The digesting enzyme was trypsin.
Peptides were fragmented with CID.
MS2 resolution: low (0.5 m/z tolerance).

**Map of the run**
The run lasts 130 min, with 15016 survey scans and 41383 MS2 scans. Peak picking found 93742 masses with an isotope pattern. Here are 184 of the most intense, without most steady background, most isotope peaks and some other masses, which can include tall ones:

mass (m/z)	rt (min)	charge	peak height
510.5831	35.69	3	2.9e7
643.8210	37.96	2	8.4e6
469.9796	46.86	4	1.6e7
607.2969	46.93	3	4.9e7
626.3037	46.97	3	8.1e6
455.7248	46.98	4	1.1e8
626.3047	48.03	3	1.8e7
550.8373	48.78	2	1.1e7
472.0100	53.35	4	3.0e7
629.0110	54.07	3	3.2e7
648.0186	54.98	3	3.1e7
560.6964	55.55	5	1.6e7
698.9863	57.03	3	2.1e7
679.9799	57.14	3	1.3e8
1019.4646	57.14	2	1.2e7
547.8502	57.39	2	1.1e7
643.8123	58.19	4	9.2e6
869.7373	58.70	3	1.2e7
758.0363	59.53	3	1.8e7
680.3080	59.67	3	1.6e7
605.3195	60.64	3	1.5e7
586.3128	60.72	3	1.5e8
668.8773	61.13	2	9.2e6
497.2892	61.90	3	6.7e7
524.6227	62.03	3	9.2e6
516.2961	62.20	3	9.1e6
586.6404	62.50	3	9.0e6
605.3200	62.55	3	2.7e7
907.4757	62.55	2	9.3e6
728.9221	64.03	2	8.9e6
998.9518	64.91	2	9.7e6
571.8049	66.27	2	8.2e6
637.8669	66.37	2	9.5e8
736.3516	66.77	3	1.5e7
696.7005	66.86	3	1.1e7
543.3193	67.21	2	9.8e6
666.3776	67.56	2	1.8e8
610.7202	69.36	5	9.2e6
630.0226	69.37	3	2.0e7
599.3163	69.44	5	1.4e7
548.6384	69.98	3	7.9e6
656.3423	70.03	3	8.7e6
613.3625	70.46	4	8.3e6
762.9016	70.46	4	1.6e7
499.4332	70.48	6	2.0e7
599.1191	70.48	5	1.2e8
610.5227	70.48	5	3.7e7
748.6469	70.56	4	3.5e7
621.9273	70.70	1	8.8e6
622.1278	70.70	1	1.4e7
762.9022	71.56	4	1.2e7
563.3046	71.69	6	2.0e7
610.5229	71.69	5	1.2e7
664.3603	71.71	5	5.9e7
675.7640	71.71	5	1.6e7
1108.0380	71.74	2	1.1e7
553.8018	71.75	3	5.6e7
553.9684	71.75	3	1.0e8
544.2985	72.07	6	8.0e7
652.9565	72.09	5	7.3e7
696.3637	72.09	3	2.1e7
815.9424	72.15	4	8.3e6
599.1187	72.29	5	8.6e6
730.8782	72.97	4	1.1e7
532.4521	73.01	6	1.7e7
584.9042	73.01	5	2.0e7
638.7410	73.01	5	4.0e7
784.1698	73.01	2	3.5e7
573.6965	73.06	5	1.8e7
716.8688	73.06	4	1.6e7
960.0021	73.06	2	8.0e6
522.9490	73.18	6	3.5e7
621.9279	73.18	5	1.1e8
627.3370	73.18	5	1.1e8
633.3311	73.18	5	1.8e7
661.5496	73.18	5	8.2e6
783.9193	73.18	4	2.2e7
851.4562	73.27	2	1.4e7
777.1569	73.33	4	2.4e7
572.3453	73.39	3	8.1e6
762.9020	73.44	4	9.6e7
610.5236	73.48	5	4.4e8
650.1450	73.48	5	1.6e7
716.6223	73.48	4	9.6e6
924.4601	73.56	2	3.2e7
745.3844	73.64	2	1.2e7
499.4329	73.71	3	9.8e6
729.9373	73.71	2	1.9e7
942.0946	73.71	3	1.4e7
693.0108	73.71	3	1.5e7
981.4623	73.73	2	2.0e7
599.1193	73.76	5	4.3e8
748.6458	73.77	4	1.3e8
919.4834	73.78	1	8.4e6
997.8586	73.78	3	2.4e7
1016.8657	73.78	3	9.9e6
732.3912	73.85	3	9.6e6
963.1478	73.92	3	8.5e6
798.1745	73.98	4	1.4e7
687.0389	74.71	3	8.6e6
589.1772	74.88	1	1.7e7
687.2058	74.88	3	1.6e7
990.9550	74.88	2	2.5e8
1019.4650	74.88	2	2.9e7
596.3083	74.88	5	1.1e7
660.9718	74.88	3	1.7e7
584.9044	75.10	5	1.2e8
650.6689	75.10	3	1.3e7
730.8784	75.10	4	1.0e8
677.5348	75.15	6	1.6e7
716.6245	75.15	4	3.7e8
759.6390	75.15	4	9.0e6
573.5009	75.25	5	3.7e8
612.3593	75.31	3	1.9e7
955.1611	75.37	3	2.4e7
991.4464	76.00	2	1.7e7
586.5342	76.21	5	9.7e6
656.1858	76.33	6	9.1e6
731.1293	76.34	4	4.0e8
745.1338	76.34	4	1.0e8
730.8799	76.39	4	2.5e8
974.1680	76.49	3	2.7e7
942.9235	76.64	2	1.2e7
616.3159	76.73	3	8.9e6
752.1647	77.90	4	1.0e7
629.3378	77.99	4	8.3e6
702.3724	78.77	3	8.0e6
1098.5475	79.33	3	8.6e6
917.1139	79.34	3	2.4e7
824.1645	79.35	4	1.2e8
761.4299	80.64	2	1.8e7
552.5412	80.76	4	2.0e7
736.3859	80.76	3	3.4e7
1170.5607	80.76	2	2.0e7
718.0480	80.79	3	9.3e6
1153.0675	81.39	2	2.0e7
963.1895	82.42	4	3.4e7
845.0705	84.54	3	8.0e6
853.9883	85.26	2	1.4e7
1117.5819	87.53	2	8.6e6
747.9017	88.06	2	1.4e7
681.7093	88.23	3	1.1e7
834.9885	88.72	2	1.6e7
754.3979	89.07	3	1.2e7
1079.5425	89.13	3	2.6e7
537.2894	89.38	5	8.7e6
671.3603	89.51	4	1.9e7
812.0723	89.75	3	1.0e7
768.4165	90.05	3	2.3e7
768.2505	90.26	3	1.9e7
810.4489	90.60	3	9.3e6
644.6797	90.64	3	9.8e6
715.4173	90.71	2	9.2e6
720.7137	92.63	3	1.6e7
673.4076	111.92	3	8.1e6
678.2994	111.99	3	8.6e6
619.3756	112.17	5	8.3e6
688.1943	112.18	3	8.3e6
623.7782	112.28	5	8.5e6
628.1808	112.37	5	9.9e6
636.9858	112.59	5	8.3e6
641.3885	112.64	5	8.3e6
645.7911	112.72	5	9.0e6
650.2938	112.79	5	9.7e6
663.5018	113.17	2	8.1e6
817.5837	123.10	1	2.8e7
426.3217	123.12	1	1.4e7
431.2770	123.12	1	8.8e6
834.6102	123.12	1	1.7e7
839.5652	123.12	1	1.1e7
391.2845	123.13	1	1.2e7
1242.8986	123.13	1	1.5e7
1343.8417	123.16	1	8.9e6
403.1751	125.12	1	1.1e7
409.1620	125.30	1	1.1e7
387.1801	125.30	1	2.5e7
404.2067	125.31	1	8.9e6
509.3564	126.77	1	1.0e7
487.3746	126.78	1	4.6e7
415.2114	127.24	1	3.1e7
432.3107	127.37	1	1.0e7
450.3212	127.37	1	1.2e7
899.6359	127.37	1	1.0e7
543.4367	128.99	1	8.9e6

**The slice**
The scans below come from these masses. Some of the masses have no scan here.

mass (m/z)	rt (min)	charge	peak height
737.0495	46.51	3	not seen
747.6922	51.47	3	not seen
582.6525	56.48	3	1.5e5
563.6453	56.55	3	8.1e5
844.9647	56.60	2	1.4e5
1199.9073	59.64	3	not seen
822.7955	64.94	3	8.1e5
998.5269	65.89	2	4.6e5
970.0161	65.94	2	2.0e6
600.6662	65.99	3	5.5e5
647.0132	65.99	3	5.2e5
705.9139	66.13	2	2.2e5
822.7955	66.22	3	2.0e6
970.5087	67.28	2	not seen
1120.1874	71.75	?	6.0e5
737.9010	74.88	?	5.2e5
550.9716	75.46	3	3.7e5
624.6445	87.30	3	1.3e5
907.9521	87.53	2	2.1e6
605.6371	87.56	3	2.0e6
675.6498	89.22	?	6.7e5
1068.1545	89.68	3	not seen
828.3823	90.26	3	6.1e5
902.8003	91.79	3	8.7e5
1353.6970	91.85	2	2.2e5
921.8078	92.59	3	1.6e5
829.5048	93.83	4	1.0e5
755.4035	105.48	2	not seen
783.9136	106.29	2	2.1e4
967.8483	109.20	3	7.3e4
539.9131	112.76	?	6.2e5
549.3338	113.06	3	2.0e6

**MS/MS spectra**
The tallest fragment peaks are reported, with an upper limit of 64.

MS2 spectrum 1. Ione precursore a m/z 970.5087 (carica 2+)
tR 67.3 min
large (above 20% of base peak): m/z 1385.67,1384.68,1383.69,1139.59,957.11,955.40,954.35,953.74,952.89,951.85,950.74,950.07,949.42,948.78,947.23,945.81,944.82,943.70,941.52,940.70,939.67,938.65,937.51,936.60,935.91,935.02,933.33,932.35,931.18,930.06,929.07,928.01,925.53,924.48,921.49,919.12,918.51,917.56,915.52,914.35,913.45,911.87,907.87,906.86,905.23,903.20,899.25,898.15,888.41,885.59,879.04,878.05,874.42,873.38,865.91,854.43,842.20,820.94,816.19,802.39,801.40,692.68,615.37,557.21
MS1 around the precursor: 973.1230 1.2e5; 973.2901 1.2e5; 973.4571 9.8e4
Leading candidate: ALN(deam)AADPGSDLLSVQALQR (prob. 0.75)
Peak identities: 557.21 is b6+ | 615.37 is y5+ | 692.68 is y13++ | 801.40 is y7+ | 802.39 is y7+ M+1 | 820.94 is y16++ | 913.45 is b10+ | 914.35 is y8+ | 935.02 is y18++ | 1139.59 is b12+ | 1383.69 is y13+ | 1384.68 is y13+ M+1

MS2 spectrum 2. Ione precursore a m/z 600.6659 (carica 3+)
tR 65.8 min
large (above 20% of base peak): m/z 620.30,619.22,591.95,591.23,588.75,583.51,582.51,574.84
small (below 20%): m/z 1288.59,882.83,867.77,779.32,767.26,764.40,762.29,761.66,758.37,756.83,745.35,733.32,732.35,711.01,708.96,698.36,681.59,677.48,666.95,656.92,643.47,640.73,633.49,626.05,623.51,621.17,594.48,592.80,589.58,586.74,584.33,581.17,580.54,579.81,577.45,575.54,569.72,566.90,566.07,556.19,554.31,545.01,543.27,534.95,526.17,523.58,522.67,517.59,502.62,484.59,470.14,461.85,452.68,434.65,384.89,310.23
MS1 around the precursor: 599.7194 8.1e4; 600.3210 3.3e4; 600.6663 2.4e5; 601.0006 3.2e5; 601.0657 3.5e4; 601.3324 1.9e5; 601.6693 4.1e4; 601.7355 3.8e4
Leading candidate: (cam)-IHLISMQSTIPYALR (prob. 0.30) / IH(cam)LISMQSTIPYALR (prob. 0.10)
The peaks do not settle the modification site.
Peak identities (first sequence): 310.23 is y5++ | 526.17 is b9-NH3++ or b9-H2O++ | 582.51 is b10-H2O++ | 591.23 is b10++ | 619.22 is y5+ | 620.30 is y5+ M+1 | 732.35 is y6+ | 756.83 is b13++

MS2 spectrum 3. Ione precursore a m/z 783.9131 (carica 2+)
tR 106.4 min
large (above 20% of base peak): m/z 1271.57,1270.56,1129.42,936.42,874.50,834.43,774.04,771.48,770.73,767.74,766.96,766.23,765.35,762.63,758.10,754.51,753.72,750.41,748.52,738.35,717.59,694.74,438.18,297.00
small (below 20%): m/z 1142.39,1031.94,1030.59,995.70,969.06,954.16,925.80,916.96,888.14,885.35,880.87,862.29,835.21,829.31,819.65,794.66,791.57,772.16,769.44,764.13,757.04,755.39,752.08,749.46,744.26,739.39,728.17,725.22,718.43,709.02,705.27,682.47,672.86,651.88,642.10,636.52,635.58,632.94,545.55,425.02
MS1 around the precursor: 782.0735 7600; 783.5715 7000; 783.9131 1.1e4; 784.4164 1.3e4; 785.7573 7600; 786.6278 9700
Leading candidate: (cam)-LGPIPFFSLLQYD (prob. 0.40)
Peak identities: 297.00 is y2+ | 425.02 is y3+ | 438.18 is b4+ | 682.47 is b6+ | 738.35 is y6+ | 829.31 is b7+ | 885.35 is y7+ | 1129.42 is y9+ | 1142.39 is b10+ | 1270.56 is b11+ | 1271.57 is b11+ M+1

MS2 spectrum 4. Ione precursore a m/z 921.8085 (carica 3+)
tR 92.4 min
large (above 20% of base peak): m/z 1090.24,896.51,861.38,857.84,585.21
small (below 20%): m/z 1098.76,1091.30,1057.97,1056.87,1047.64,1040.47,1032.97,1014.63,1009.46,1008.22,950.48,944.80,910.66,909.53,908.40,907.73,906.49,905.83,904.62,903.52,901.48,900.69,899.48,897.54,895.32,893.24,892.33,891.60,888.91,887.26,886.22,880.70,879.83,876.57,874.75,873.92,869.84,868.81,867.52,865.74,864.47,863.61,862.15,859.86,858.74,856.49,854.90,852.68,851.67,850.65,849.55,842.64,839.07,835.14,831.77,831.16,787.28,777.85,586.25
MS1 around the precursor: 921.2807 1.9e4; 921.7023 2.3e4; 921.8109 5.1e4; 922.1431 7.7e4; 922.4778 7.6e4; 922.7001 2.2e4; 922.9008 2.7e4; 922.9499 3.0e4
Leading candidate: (cam)-VLLSIC(cam)SLLC(cam)DPNPDDPLVPEIAR (prob. 0.30)
Peak identities: 585.21 is y5+ | 586.25 is y5+ M+1 | 876.57 is y8-H2O+ | 1090.24 is b19++

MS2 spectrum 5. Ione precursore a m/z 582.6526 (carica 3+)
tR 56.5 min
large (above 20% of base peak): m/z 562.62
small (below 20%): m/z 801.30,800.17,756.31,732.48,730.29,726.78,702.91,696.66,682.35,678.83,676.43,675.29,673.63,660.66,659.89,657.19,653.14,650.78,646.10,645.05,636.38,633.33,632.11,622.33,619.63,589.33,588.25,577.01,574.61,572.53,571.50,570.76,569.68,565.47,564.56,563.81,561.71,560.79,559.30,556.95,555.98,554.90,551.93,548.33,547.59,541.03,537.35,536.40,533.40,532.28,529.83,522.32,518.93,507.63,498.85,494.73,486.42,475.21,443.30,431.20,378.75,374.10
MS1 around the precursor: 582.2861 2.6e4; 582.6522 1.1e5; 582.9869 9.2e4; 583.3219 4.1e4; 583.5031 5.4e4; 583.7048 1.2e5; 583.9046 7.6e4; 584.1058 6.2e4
Leading candidate: (cam)-TKEVIQEWSLTNIK (prob. 0.30)
Peak identities: 374.10 is y3+ | 443.30 is b7++ | 475.21 is y4+ | 536.40 is b8++ | 675.29 is y6+

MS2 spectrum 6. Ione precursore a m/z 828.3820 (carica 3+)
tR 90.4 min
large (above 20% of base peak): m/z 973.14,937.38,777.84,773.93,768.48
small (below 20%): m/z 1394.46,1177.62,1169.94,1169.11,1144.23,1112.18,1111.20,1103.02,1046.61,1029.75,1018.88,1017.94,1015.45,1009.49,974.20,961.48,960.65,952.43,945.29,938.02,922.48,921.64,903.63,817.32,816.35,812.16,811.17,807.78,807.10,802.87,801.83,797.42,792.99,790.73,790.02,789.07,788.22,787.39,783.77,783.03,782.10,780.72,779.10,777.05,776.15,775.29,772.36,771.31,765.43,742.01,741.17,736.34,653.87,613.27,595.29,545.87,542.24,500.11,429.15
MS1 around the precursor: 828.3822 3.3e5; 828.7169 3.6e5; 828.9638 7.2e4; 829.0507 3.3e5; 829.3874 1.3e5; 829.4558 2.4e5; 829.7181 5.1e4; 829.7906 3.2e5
Leading candidate: DFWDNLEKETDWVRQEMNK (prob. 0.99)
Peak identities: 545.87 is y8++ | 741.17 is y17+++ | 787.39 is y6-H2O+ | 788.22 is y6-H2O+ M+1 | 903.63 is y14++ | 960.65 is y15++ | 973.14 is b15-H2O++ | 1017.94 is y16++ | 1111.20 is y17++ | 1112.18 is b17++ | 1169.11 is b18++

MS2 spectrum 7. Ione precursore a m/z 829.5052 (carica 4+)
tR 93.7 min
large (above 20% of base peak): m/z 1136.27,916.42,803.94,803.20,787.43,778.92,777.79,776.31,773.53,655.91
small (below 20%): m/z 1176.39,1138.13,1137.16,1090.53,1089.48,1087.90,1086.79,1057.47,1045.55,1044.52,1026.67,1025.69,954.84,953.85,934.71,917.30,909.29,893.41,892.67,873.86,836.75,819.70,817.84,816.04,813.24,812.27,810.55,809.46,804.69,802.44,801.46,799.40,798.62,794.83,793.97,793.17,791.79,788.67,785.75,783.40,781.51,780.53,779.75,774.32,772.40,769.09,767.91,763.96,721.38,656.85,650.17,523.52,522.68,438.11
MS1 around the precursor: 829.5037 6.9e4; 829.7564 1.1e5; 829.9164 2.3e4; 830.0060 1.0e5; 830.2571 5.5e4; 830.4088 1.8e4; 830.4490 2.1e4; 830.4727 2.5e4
Leading candidate: none found

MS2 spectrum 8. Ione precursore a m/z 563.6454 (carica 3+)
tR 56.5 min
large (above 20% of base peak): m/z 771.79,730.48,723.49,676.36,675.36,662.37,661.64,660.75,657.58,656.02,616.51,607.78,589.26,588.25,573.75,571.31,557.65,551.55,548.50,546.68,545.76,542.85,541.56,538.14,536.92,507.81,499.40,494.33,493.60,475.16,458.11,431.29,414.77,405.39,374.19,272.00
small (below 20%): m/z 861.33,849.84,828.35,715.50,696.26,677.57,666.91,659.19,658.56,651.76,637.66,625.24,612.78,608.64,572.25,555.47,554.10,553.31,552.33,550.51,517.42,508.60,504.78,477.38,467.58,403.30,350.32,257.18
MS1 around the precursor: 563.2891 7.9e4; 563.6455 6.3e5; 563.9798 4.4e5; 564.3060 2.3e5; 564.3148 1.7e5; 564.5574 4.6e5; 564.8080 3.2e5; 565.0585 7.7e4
Leading candidate: TKEVIQEWSLTNIK (prob. 0.99)
Peak identities: 350.32 is b6++ | 374.19 is y3+ | 414.77 is b7++ | 431.29 is y7++ | 475.16 is y4+ | 507.81 is b8++ | 551.55 is b9++ | 557.65 is p-H2O+++ | 571.31 is b5+ | 572.25 is b5+ M+1 | 588.25 is y5+ | 589.26 is y5+ M+1 | 607.78 is b10++ | 616.51 is y10++ | 675.36 is y6+ | 676.36 is y6+ M+1 | 715.50 is b12++ | 730.48 is y12++ | 771.79 is b13++ | 828.35 is b7+

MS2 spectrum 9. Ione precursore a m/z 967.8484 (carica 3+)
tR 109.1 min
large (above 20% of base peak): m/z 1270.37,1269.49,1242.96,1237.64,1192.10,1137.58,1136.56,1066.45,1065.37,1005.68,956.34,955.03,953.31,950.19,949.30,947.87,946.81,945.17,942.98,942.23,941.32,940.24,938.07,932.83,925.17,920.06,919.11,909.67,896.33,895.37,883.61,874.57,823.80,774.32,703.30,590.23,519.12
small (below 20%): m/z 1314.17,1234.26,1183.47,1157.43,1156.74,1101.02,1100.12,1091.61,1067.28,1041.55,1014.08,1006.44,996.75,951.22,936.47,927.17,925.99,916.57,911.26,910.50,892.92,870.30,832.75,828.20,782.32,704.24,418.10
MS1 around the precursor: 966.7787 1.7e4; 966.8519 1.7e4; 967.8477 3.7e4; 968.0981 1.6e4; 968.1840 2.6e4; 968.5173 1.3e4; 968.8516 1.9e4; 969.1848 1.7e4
Leading candidate: (cam)-IAAQDLLLAVATDFQNESAVALATAATR (prob. 0.35)
Peak identities: 418.10 is y4+ | 519.12 is y5+ | 590.23 is y6+ | 703.30 is y7+ | 774.32 is y8+ | 782.32 is b7+ | 832.75 is y16++ | 883.61 is y17++ | 895.37 is b8+ | 896.33 is b8+ M+1 | 919.11 is y18++ | 1100.12 is b21++ | 1136.56 is b11+ | 1137.58 is b11+ M+1 | 1156.74 is b22++ | 1192.10 is b23++ | 1237.64 is b12+ | 1242.96 is b24++

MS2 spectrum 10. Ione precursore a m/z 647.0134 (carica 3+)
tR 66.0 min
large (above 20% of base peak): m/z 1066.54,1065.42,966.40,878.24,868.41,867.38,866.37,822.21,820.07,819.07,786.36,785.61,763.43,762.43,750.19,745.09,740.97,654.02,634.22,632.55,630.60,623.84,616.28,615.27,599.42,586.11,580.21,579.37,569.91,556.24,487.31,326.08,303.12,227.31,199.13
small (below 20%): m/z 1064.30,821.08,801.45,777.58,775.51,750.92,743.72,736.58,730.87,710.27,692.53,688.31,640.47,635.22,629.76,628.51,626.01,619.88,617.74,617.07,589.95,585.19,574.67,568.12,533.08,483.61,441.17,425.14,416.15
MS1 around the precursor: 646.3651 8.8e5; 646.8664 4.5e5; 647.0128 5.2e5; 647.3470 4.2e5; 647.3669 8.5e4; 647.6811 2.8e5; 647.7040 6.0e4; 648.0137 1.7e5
Leading candidate: ALNAADPGSDLLSVQALQR (prob. 0.99)
Peak identities: 303.12 is y2+ | 416.15 is y3+ | 441.17 is b5+ | 487.31 is y4+ | 556.24 is b6+ | 569.91 is b12++ | 615.27 is y5+ or y11++ | 654.02 is b14-H2O++ | 692.53 is y13++ | 710.27 is b8+ | 750.19 is y14++ | 762.43 is b16++ | 785.61 is y15++ | 801.45 is y7+ | 819.07 is b17++ | 878.24 is y17++

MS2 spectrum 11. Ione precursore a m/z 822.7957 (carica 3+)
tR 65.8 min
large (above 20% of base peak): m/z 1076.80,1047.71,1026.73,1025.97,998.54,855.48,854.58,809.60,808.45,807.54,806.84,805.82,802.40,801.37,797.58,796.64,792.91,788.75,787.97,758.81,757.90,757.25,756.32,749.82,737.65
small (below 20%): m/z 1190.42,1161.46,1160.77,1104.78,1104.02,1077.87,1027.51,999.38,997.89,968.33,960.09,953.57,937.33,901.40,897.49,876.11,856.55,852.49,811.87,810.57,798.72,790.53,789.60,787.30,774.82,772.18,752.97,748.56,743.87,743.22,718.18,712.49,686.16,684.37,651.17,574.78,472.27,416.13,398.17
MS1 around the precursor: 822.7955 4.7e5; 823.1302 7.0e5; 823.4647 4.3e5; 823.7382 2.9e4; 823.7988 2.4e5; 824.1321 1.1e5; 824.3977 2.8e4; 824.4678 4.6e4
Leading candidate: no peptide assigned

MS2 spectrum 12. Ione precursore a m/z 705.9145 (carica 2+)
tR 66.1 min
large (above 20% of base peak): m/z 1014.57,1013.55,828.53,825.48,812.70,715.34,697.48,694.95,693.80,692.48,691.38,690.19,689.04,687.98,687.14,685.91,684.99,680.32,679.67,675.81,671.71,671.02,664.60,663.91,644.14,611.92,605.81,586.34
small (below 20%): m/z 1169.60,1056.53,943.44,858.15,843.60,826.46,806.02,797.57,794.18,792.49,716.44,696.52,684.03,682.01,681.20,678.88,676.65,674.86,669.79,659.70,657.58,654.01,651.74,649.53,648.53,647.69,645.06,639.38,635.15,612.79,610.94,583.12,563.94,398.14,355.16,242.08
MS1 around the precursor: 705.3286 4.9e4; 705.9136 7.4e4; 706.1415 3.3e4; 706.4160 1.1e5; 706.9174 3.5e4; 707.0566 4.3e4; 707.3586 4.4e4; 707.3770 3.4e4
Leading candidate: (cam)-IAILDIEPQTLK (prob. 0.30)
Peak identities: 242.08 is b2+ | 355.16 is b3+ | 586.34 is y5+ | 696.52 is b6+ | 715.34 is y6+ | 716.44 is y6+ M+1 | 825.48 is b7+ | 826.46 is b7+ M+1 | 828.53 is y7+ | 943.44 is y8+ | 1056.53 is y9+ | 1169.60 is y10+

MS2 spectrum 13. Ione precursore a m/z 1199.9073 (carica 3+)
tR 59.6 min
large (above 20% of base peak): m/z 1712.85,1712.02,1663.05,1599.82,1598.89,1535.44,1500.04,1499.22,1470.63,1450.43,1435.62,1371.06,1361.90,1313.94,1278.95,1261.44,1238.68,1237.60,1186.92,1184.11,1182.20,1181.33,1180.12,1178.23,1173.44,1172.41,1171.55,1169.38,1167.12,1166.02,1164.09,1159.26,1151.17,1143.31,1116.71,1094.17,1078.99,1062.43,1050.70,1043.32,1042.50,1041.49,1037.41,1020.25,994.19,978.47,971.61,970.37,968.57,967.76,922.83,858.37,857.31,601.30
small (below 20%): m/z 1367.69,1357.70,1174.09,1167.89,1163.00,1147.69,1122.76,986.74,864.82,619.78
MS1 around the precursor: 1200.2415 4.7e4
Leading candidate: RGNNSAVGSNADLTIEEDEEEEPVALQQ(deam)AQQVR (prob. 0.40) / RGNNSAVGSNADLTIEEDEEEEPVALQ(deam)QAQQVR (prob. 0.30) / RGNNSAVGSNADLTIEEDEEEEPVALQQAQQVR selected as M+1 (prob. 0.10)
Peak identities (first sequence): 601.30 is y5+ | 619.78 is y11++ or b13-H2O++ | 864.82 is b17++ | 922.83 is b18++ | 971.61 is y8+ | 1171.55 is y20++ | 1278.95 is b24++ | 1313.94 is b25++ | 1357.70 is b14+ | 1361.90 is b26-H2O++ | 1367.69 is y12+ | 1371.06 is b26++ | 1450.43 is y26++ | 1470.63 is b15+ | 1499.22 is b28++ | 1535.44 is y28++ | 1598.89 is b30++ | 1599.82 is b16+ | 1663.05 is b31++

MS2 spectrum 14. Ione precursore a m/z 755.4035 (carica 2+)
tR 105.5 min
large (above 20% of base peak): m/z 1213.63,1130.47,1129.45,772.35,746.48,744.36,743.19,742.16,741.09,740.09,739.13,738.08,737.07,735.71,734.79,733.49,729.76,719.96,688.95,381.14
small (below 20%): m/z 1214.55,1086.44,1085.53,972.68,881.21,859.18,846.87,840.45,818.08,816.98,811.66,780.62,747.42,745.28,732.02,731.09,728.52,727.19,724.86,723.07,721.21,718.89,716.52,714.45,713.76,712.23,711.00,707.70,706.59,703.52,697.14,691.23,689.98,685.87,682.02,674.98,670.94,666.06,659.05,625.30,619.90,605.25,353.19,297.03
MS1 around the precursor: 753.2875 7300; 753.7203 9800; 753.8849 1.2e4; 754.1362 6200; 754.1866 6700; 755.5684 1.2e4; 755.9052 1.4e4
Leading candidate: LGPIPFFSLLQYD (prob. 0.99)
Peak identities: 297.03 is y2+ | 353.19 is a4+ | 381.14 is b4+ | 625.30 is b6+ | 721.21 is y6-NH3+ | 746.48 is p-H2O++ | 772.35 is b7+ | 1085.53 is b10+ | 1129.45 is y9+ | 1130.47 is y9+ M+1 | 1213.63 is b11+ | 1214.55 is b11+ M+1

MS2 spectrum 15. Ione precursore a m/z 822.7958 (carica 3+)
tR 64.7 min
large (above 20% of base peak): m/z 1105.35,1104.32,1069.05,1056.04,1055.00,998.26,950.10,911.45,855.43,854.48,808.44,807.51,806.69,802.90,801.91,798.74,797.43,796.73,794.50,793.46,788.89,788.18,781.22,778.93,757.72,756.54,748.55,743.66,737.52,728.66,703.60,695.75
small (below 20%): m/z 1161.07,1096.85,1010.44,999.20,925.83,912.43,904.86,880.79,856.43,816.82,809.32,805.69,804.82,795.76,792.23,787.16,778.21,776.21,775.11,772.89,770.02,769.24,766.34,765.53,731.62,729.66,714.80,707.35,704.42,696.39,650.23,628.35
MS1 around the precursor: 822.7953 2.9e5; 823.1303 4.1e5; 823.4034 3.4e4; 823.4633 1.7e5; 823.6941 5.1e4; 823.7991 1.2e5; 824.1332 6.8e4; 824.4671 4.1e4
Leading candidate: unknown

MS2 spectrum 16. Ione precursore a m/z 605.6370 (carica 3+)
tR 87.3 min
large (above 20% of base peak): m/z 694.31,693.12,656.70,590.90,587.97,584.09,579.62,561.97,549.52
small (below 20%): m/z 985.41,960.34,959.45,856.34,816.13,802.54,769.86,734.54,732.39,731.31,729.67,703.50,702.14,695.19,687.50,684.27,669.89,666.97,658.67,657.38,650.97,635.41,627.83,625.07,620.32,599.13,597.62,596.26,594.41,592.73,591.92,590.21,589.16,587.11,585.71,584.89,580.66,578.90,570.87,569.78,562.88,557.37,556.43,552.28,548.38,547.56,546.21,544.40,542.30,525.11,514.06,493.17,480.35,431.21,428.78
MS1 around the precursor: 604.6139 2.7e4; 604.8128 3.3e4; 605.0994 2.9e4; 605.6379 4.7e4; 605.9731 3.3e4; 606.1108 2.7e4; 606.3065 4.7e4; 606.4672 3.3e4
Leading candidate: ALEQFLQEYFDGNLK (prob. 0.99)
Peak identities: 428.78 is y7++ | 431.21 is y4+ | 493.17 is y8++ | 546.21 is y5+ | 557.37 is y9++ | 561.97 is b9++ | 635.41 is b10++ | 687.50 is y11++ | 693.12 is y6+ | 702.14 is b6+ | 856.34 is y7+ | 959.45 is b8+ | 960.34 is b8+ M+1 | 985.41 is y8+

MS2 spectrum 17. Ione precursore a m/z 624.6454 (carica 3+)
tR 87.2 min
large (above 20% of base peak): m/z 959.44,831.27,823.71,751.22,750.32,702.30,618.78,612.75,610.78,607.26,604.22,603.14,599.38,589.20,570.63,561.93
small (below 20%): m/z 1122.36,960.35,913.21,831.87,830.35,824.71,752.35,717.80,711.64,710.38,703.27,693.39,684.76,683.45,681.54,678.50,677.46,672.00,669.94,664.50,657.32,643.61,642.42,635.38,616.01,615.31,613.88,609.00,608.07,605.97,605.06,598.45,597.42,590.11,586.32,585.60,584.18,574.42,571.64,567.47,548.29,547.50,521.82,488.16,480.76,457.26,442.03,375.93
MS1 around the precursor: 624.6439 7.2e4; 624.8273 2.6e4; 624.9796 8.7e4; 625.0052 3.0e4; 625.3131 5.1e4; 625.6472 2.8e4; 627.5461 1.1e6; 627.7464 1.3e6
Leading candidate: ALEQFLQEYFD(cam)GNLK (prob. 0.40) / ALEQFLQEYFDGNLK(cam) (prob. 0.20)
The peaks do not settle the modification site.
Peak identities (first sequence): 457.26 is y7++ | 521.82 is y8++ | 561.93 is b9++ | 585.60 is y9++ | 589.20 is b5+ | 590.11 is b5+ M+1 | 603.14 is y5+ | 618.78 is p-H2O+++ | 635.38 is b10++ | 642.42 is y10++ | 702.30 is b6+ | 703.27 is b6+ M+1 | 750.32 is y6+ | 830.35 is b7+ | 959.44 is b8+ | 960.35 is b8+ M+1

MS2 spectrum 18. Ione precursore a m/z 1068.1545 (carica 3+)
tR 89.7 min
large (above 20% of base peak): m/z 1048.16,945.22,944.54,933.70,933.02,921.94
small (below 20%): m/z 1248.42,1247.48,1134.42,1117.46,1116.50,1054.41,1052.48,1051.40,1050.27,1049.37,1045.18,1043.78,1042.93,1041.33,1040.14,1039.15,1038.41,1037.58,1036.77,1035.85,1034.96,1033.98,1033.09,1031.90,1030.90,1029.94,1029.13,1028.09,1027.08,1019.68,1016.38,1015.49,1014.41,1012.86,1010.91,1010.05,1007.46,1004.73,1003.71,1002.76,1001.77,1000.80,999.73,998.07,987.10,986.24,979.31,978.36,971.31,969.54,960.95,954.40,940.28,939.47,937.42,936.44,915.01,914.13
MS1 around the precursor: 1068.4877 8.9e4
Leading candidate: GVNLEESLEYLQFM(ox)ENAEEEEAWLGEK (prob. 0.60)
Peak identities: 978.36 is y16++ | 1048.16 is b18-H2O++ | 1116.50 is y18++ or b10-H2O+ | 1247.48 is b11+ | 1248.42 is b11+ M+1

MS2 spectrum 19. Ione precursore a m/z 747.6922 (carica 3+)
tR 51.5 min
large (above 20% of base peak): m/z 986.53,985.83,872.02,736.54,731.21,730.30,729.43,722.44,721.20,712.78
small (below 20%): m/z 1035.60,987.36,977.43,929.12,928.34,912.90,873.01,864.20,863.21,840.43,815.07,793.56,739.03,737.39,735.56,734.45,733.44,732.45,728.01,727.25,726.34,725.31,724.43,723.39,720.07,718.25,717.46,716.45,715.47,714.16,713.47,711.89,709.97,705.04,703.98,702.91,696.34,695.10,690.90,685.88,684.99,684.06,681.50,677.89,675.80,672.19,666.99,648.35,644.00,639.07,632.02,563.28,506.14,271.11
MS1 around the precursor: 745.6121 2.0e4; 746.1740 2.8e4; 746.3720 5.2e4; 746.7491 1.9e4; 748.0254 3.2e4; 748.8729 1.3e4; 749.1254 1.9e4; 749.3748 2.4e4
Leading candidate: NGVDINTC(cam)NQN(deam)GLN(deam)GLHLASK (prob. 0.65)
Peak identities: 271.11 is b3+ | 563.28 is y11++ | 696.34 is b7-H2O+ | 815.07 is y15++ | 840.43 is y8+ | 872.02 is y16++ | 985.83 is y18++ | 1035.60 is y19++

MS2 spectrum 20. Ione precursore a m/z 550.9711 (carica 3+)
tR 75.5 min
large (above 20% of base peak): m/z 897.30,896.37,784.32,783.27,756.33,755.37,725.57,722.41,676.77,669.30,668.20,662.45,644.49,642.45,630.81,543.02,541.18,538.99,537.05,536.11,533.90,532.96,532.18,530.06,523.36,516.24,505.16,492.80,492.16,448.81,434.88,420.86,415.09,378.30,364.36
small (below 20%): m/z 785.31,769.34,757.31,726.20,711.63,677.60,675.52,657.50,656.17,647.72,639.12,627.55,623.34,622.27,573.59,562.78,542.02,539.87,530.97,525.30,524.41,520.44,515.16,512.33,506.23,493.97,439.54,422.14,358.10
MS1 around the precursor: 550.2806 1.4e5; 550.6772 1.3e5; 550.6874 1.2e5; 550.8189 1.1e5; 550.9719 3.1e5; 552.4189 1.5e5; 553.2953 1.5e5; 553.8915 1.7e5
Leading candidate: ISRIWVLDYFGGPK (prob. 0.99)
Peak identities: 358.10 is y4+ | 378.30 is b6++ | 434.88 is b7++ | 448.81 is y8++ | 492.16 is b8++ | 505.16 is y5+ | 506.23 is y5+ M+1 | 647.72 is y11++ or b10++ | 668.20 is y6+ | 669.30 is y6+ M+1 | 755.37 is b6+ | 756.33 is b6+ M+1 | 769.34 is y13++ | 783.27 is y7+ | 784.32 is y7+ M+1 | 896.37 is y8+ | 897.30 is y8+ M+1

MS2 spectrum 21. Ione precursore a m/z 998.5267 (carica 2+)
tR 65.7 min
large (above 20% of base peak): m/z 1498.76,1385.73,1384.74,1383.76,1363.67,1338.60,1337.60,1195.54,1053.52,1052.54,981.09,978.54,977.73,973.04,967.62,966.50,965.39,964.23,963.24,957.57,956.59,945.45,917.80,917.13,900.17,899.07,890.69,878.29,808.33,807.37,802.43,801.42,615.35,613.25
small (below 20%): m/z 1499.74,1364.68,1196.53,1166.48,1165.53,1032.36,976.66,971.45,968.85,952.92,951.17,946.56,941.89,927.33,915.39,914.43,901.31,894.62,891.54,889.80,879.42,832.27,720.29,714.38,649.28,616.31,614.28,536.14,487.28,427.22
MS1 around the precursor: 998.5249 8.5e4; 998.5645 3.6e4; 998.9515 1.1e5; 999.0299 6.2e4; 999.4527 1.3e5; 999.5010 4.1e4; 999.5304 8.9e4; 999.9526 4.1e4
Relative to scan 10, this peptide measures about 57.02 Da heavier. Recurring here: that scan's y4+, y7+ and y17++. Shifted by that mass: scan 10's b6+ to 613.25.
Leading candidate: (cam)-ALNAADPGSDLLSVQALQR (prob. 0.60)
Peak identities: 427.22 is b4+ | 487.28 is y4+ | 613.25 is b6+ | 614.28 is b6+ M+1 | 615.35 is y5+ | 616.31 is y5+ M+1 | 714.38 is y6+ | 801.42 is y7+ | 802.43 is y7+ M+1 | 878.29 is y17++ | 914.43 is y8+ | 1195.54 is b12+ | 1196.53 is b12+ M+1 | 1363.67 is b14-H2O+ | 1383.76 is y13+ | 1384.74 is y13+ M+1 | 1498.76 is y14+ | 1499.74 is y14+ M+1

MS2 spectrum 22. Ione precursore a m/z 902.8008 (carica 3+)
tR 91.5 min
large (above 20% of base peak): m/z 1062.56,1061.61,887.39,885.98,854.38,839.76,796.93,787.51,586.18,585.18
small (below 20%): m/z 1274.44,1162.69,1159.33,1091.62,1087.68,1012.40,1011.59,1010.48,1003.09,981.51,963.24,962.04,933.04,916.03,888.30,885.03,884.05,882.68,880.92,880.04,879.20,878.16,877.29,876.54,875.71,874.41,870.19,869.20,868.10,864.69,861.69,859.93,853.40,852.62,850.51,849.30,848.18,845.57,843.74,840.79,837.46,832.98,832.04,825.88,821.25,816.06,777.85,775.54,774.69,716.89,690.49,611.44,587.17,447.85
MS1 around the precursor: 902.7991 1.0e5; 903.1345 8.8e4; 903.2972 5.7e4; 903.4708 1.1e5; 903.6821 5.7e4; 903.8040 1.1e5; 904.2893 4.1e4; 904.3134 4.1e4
Leading candidate: VLLSIC(cam)SLLC(cam)DPNPDDPLVPEIAR (prob. 0.90)
Peak identities: 447.85 is y8++ | 585.18 is y5+ | 586.18 is y5+ M+1 | 611.44 is y11++ | 716.89 is y13++ | 774.69 is y14++ | 845.57 is y15-H2O++ | 854.38 is y15++ | 981.51 is b9-H2O+ | 1061.61 is b19++

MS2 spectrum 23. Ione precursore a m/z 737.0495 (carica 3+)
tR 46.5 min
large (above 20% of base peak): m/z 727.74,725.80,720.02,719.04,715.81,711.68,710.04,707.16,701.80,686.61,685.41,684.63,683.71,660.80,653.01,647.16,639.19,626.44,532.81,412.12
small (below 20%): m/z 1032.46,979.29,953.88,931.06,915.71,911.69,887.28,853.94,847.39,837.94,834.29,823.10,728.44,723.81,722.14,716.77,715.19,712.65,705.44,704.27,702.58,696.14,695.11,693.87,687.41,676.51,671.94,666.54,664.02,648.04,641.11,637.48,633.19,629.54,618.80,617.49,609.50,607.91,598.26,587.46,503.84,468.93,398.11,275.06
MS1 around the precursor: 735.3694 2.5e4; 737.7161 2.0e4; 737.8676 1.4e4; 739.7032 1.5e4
Leading candidate: (cam)-MREIVHIQIGQC(cam)GNQIGAK (prob. 0.45) / M(cam)REIVHIQIGQC(cam)GNQIGAK (prob. 0.15) / MREIVH(cam)IQIGQC(cam)GNQIGAK (prob. 0.05)
The peaks do not settle the modification site.
Peak identities (first sequence): 275.06 is y3+ | 468.93 is b7++ | 532.81 is b8++ | 587.46 is b4+ | 637.48 is y12++ | 686.61 is b5+ | 693.87 is y13++ | 847.39 is y8+ | 911.69 is b15++ | 1032.46 is y10+

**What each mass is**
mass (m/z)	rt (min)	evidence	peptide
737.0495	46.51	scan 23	(cam)-MREIVHIQIGQC(cam)GNQIGAK (only a guess)
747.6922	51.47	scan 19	NGVDINTC(cam)NQN(deam)GLN(deam)GLHLASK (uncertain)
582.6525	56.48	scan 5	(cam)-TKEVIQEWSLTNIK (only a guess)
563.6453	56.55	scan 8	TKEVIQEWSLTNIK
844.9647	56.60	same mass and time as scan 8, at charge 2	TKEVIQEWSLTNIK
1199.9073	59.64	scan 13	RGNNSAVGSNADLTIEEDEEEEPVALQQ(deam)AQQVR (only a guess)
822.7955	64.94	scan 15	unassigned
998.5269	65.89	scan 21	(cam)-ALNAADPGSDLLSVQALQR (uncertain)
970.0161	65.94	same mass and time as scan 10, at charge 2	ALNAADPGSDLLSVQALQR
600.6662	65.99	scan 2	(cam)-IHLISMQSTIPYALR (only a guess)
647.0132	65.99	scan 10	ALNAADPGSDLLSVQALQR
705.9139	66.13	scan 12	(cam)-IAILDIEPQTLK (only a guess)
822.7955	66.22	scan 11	unassigned
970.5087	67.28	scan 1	ALN(deam)AADPGSDLLSVQALQR (uncertain)
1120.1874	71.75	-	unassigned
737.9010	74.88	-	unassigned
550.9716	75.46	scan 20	ISRIWVLDYFGGPK
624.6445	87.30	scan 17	ALEQFLQEYFD(cam)GNLK (only a guess)
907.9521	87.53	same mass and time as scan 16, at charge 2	ALEQFLQEYFDGNLK
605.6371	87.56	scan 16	ALEQFLQEYFDGNLK
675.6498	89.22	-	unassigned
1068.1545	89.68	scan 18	GVNLEESLEYLQFM(ox)ENAEEEEAWLGEK (uncertain)
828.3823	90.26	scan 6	DFWDNLEKETDWVRQEMNK
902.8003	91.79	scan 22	VLLSIC(cam)SLLC(cam)DPNPDDPLVPEIAR
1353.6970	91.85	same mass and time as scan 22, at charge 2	VLLSIC(cam)SLLC(cam)DPNPDDPLVPEIAR
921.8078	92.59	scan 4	(cam)-VLLSIC(cam)SLLC(cam)DPNPDDPLVPEIAR (only a guess)
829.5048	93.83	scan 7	unassigned
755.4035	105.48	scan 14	LGPIPFFSLLQYD
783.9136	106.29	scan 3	(cam)-LGPIPFFSLLQYD (only a guess)
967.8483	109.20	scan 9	(cam)-IAAQDLLLAVATDFQNESAVALATAATR (only a guess)
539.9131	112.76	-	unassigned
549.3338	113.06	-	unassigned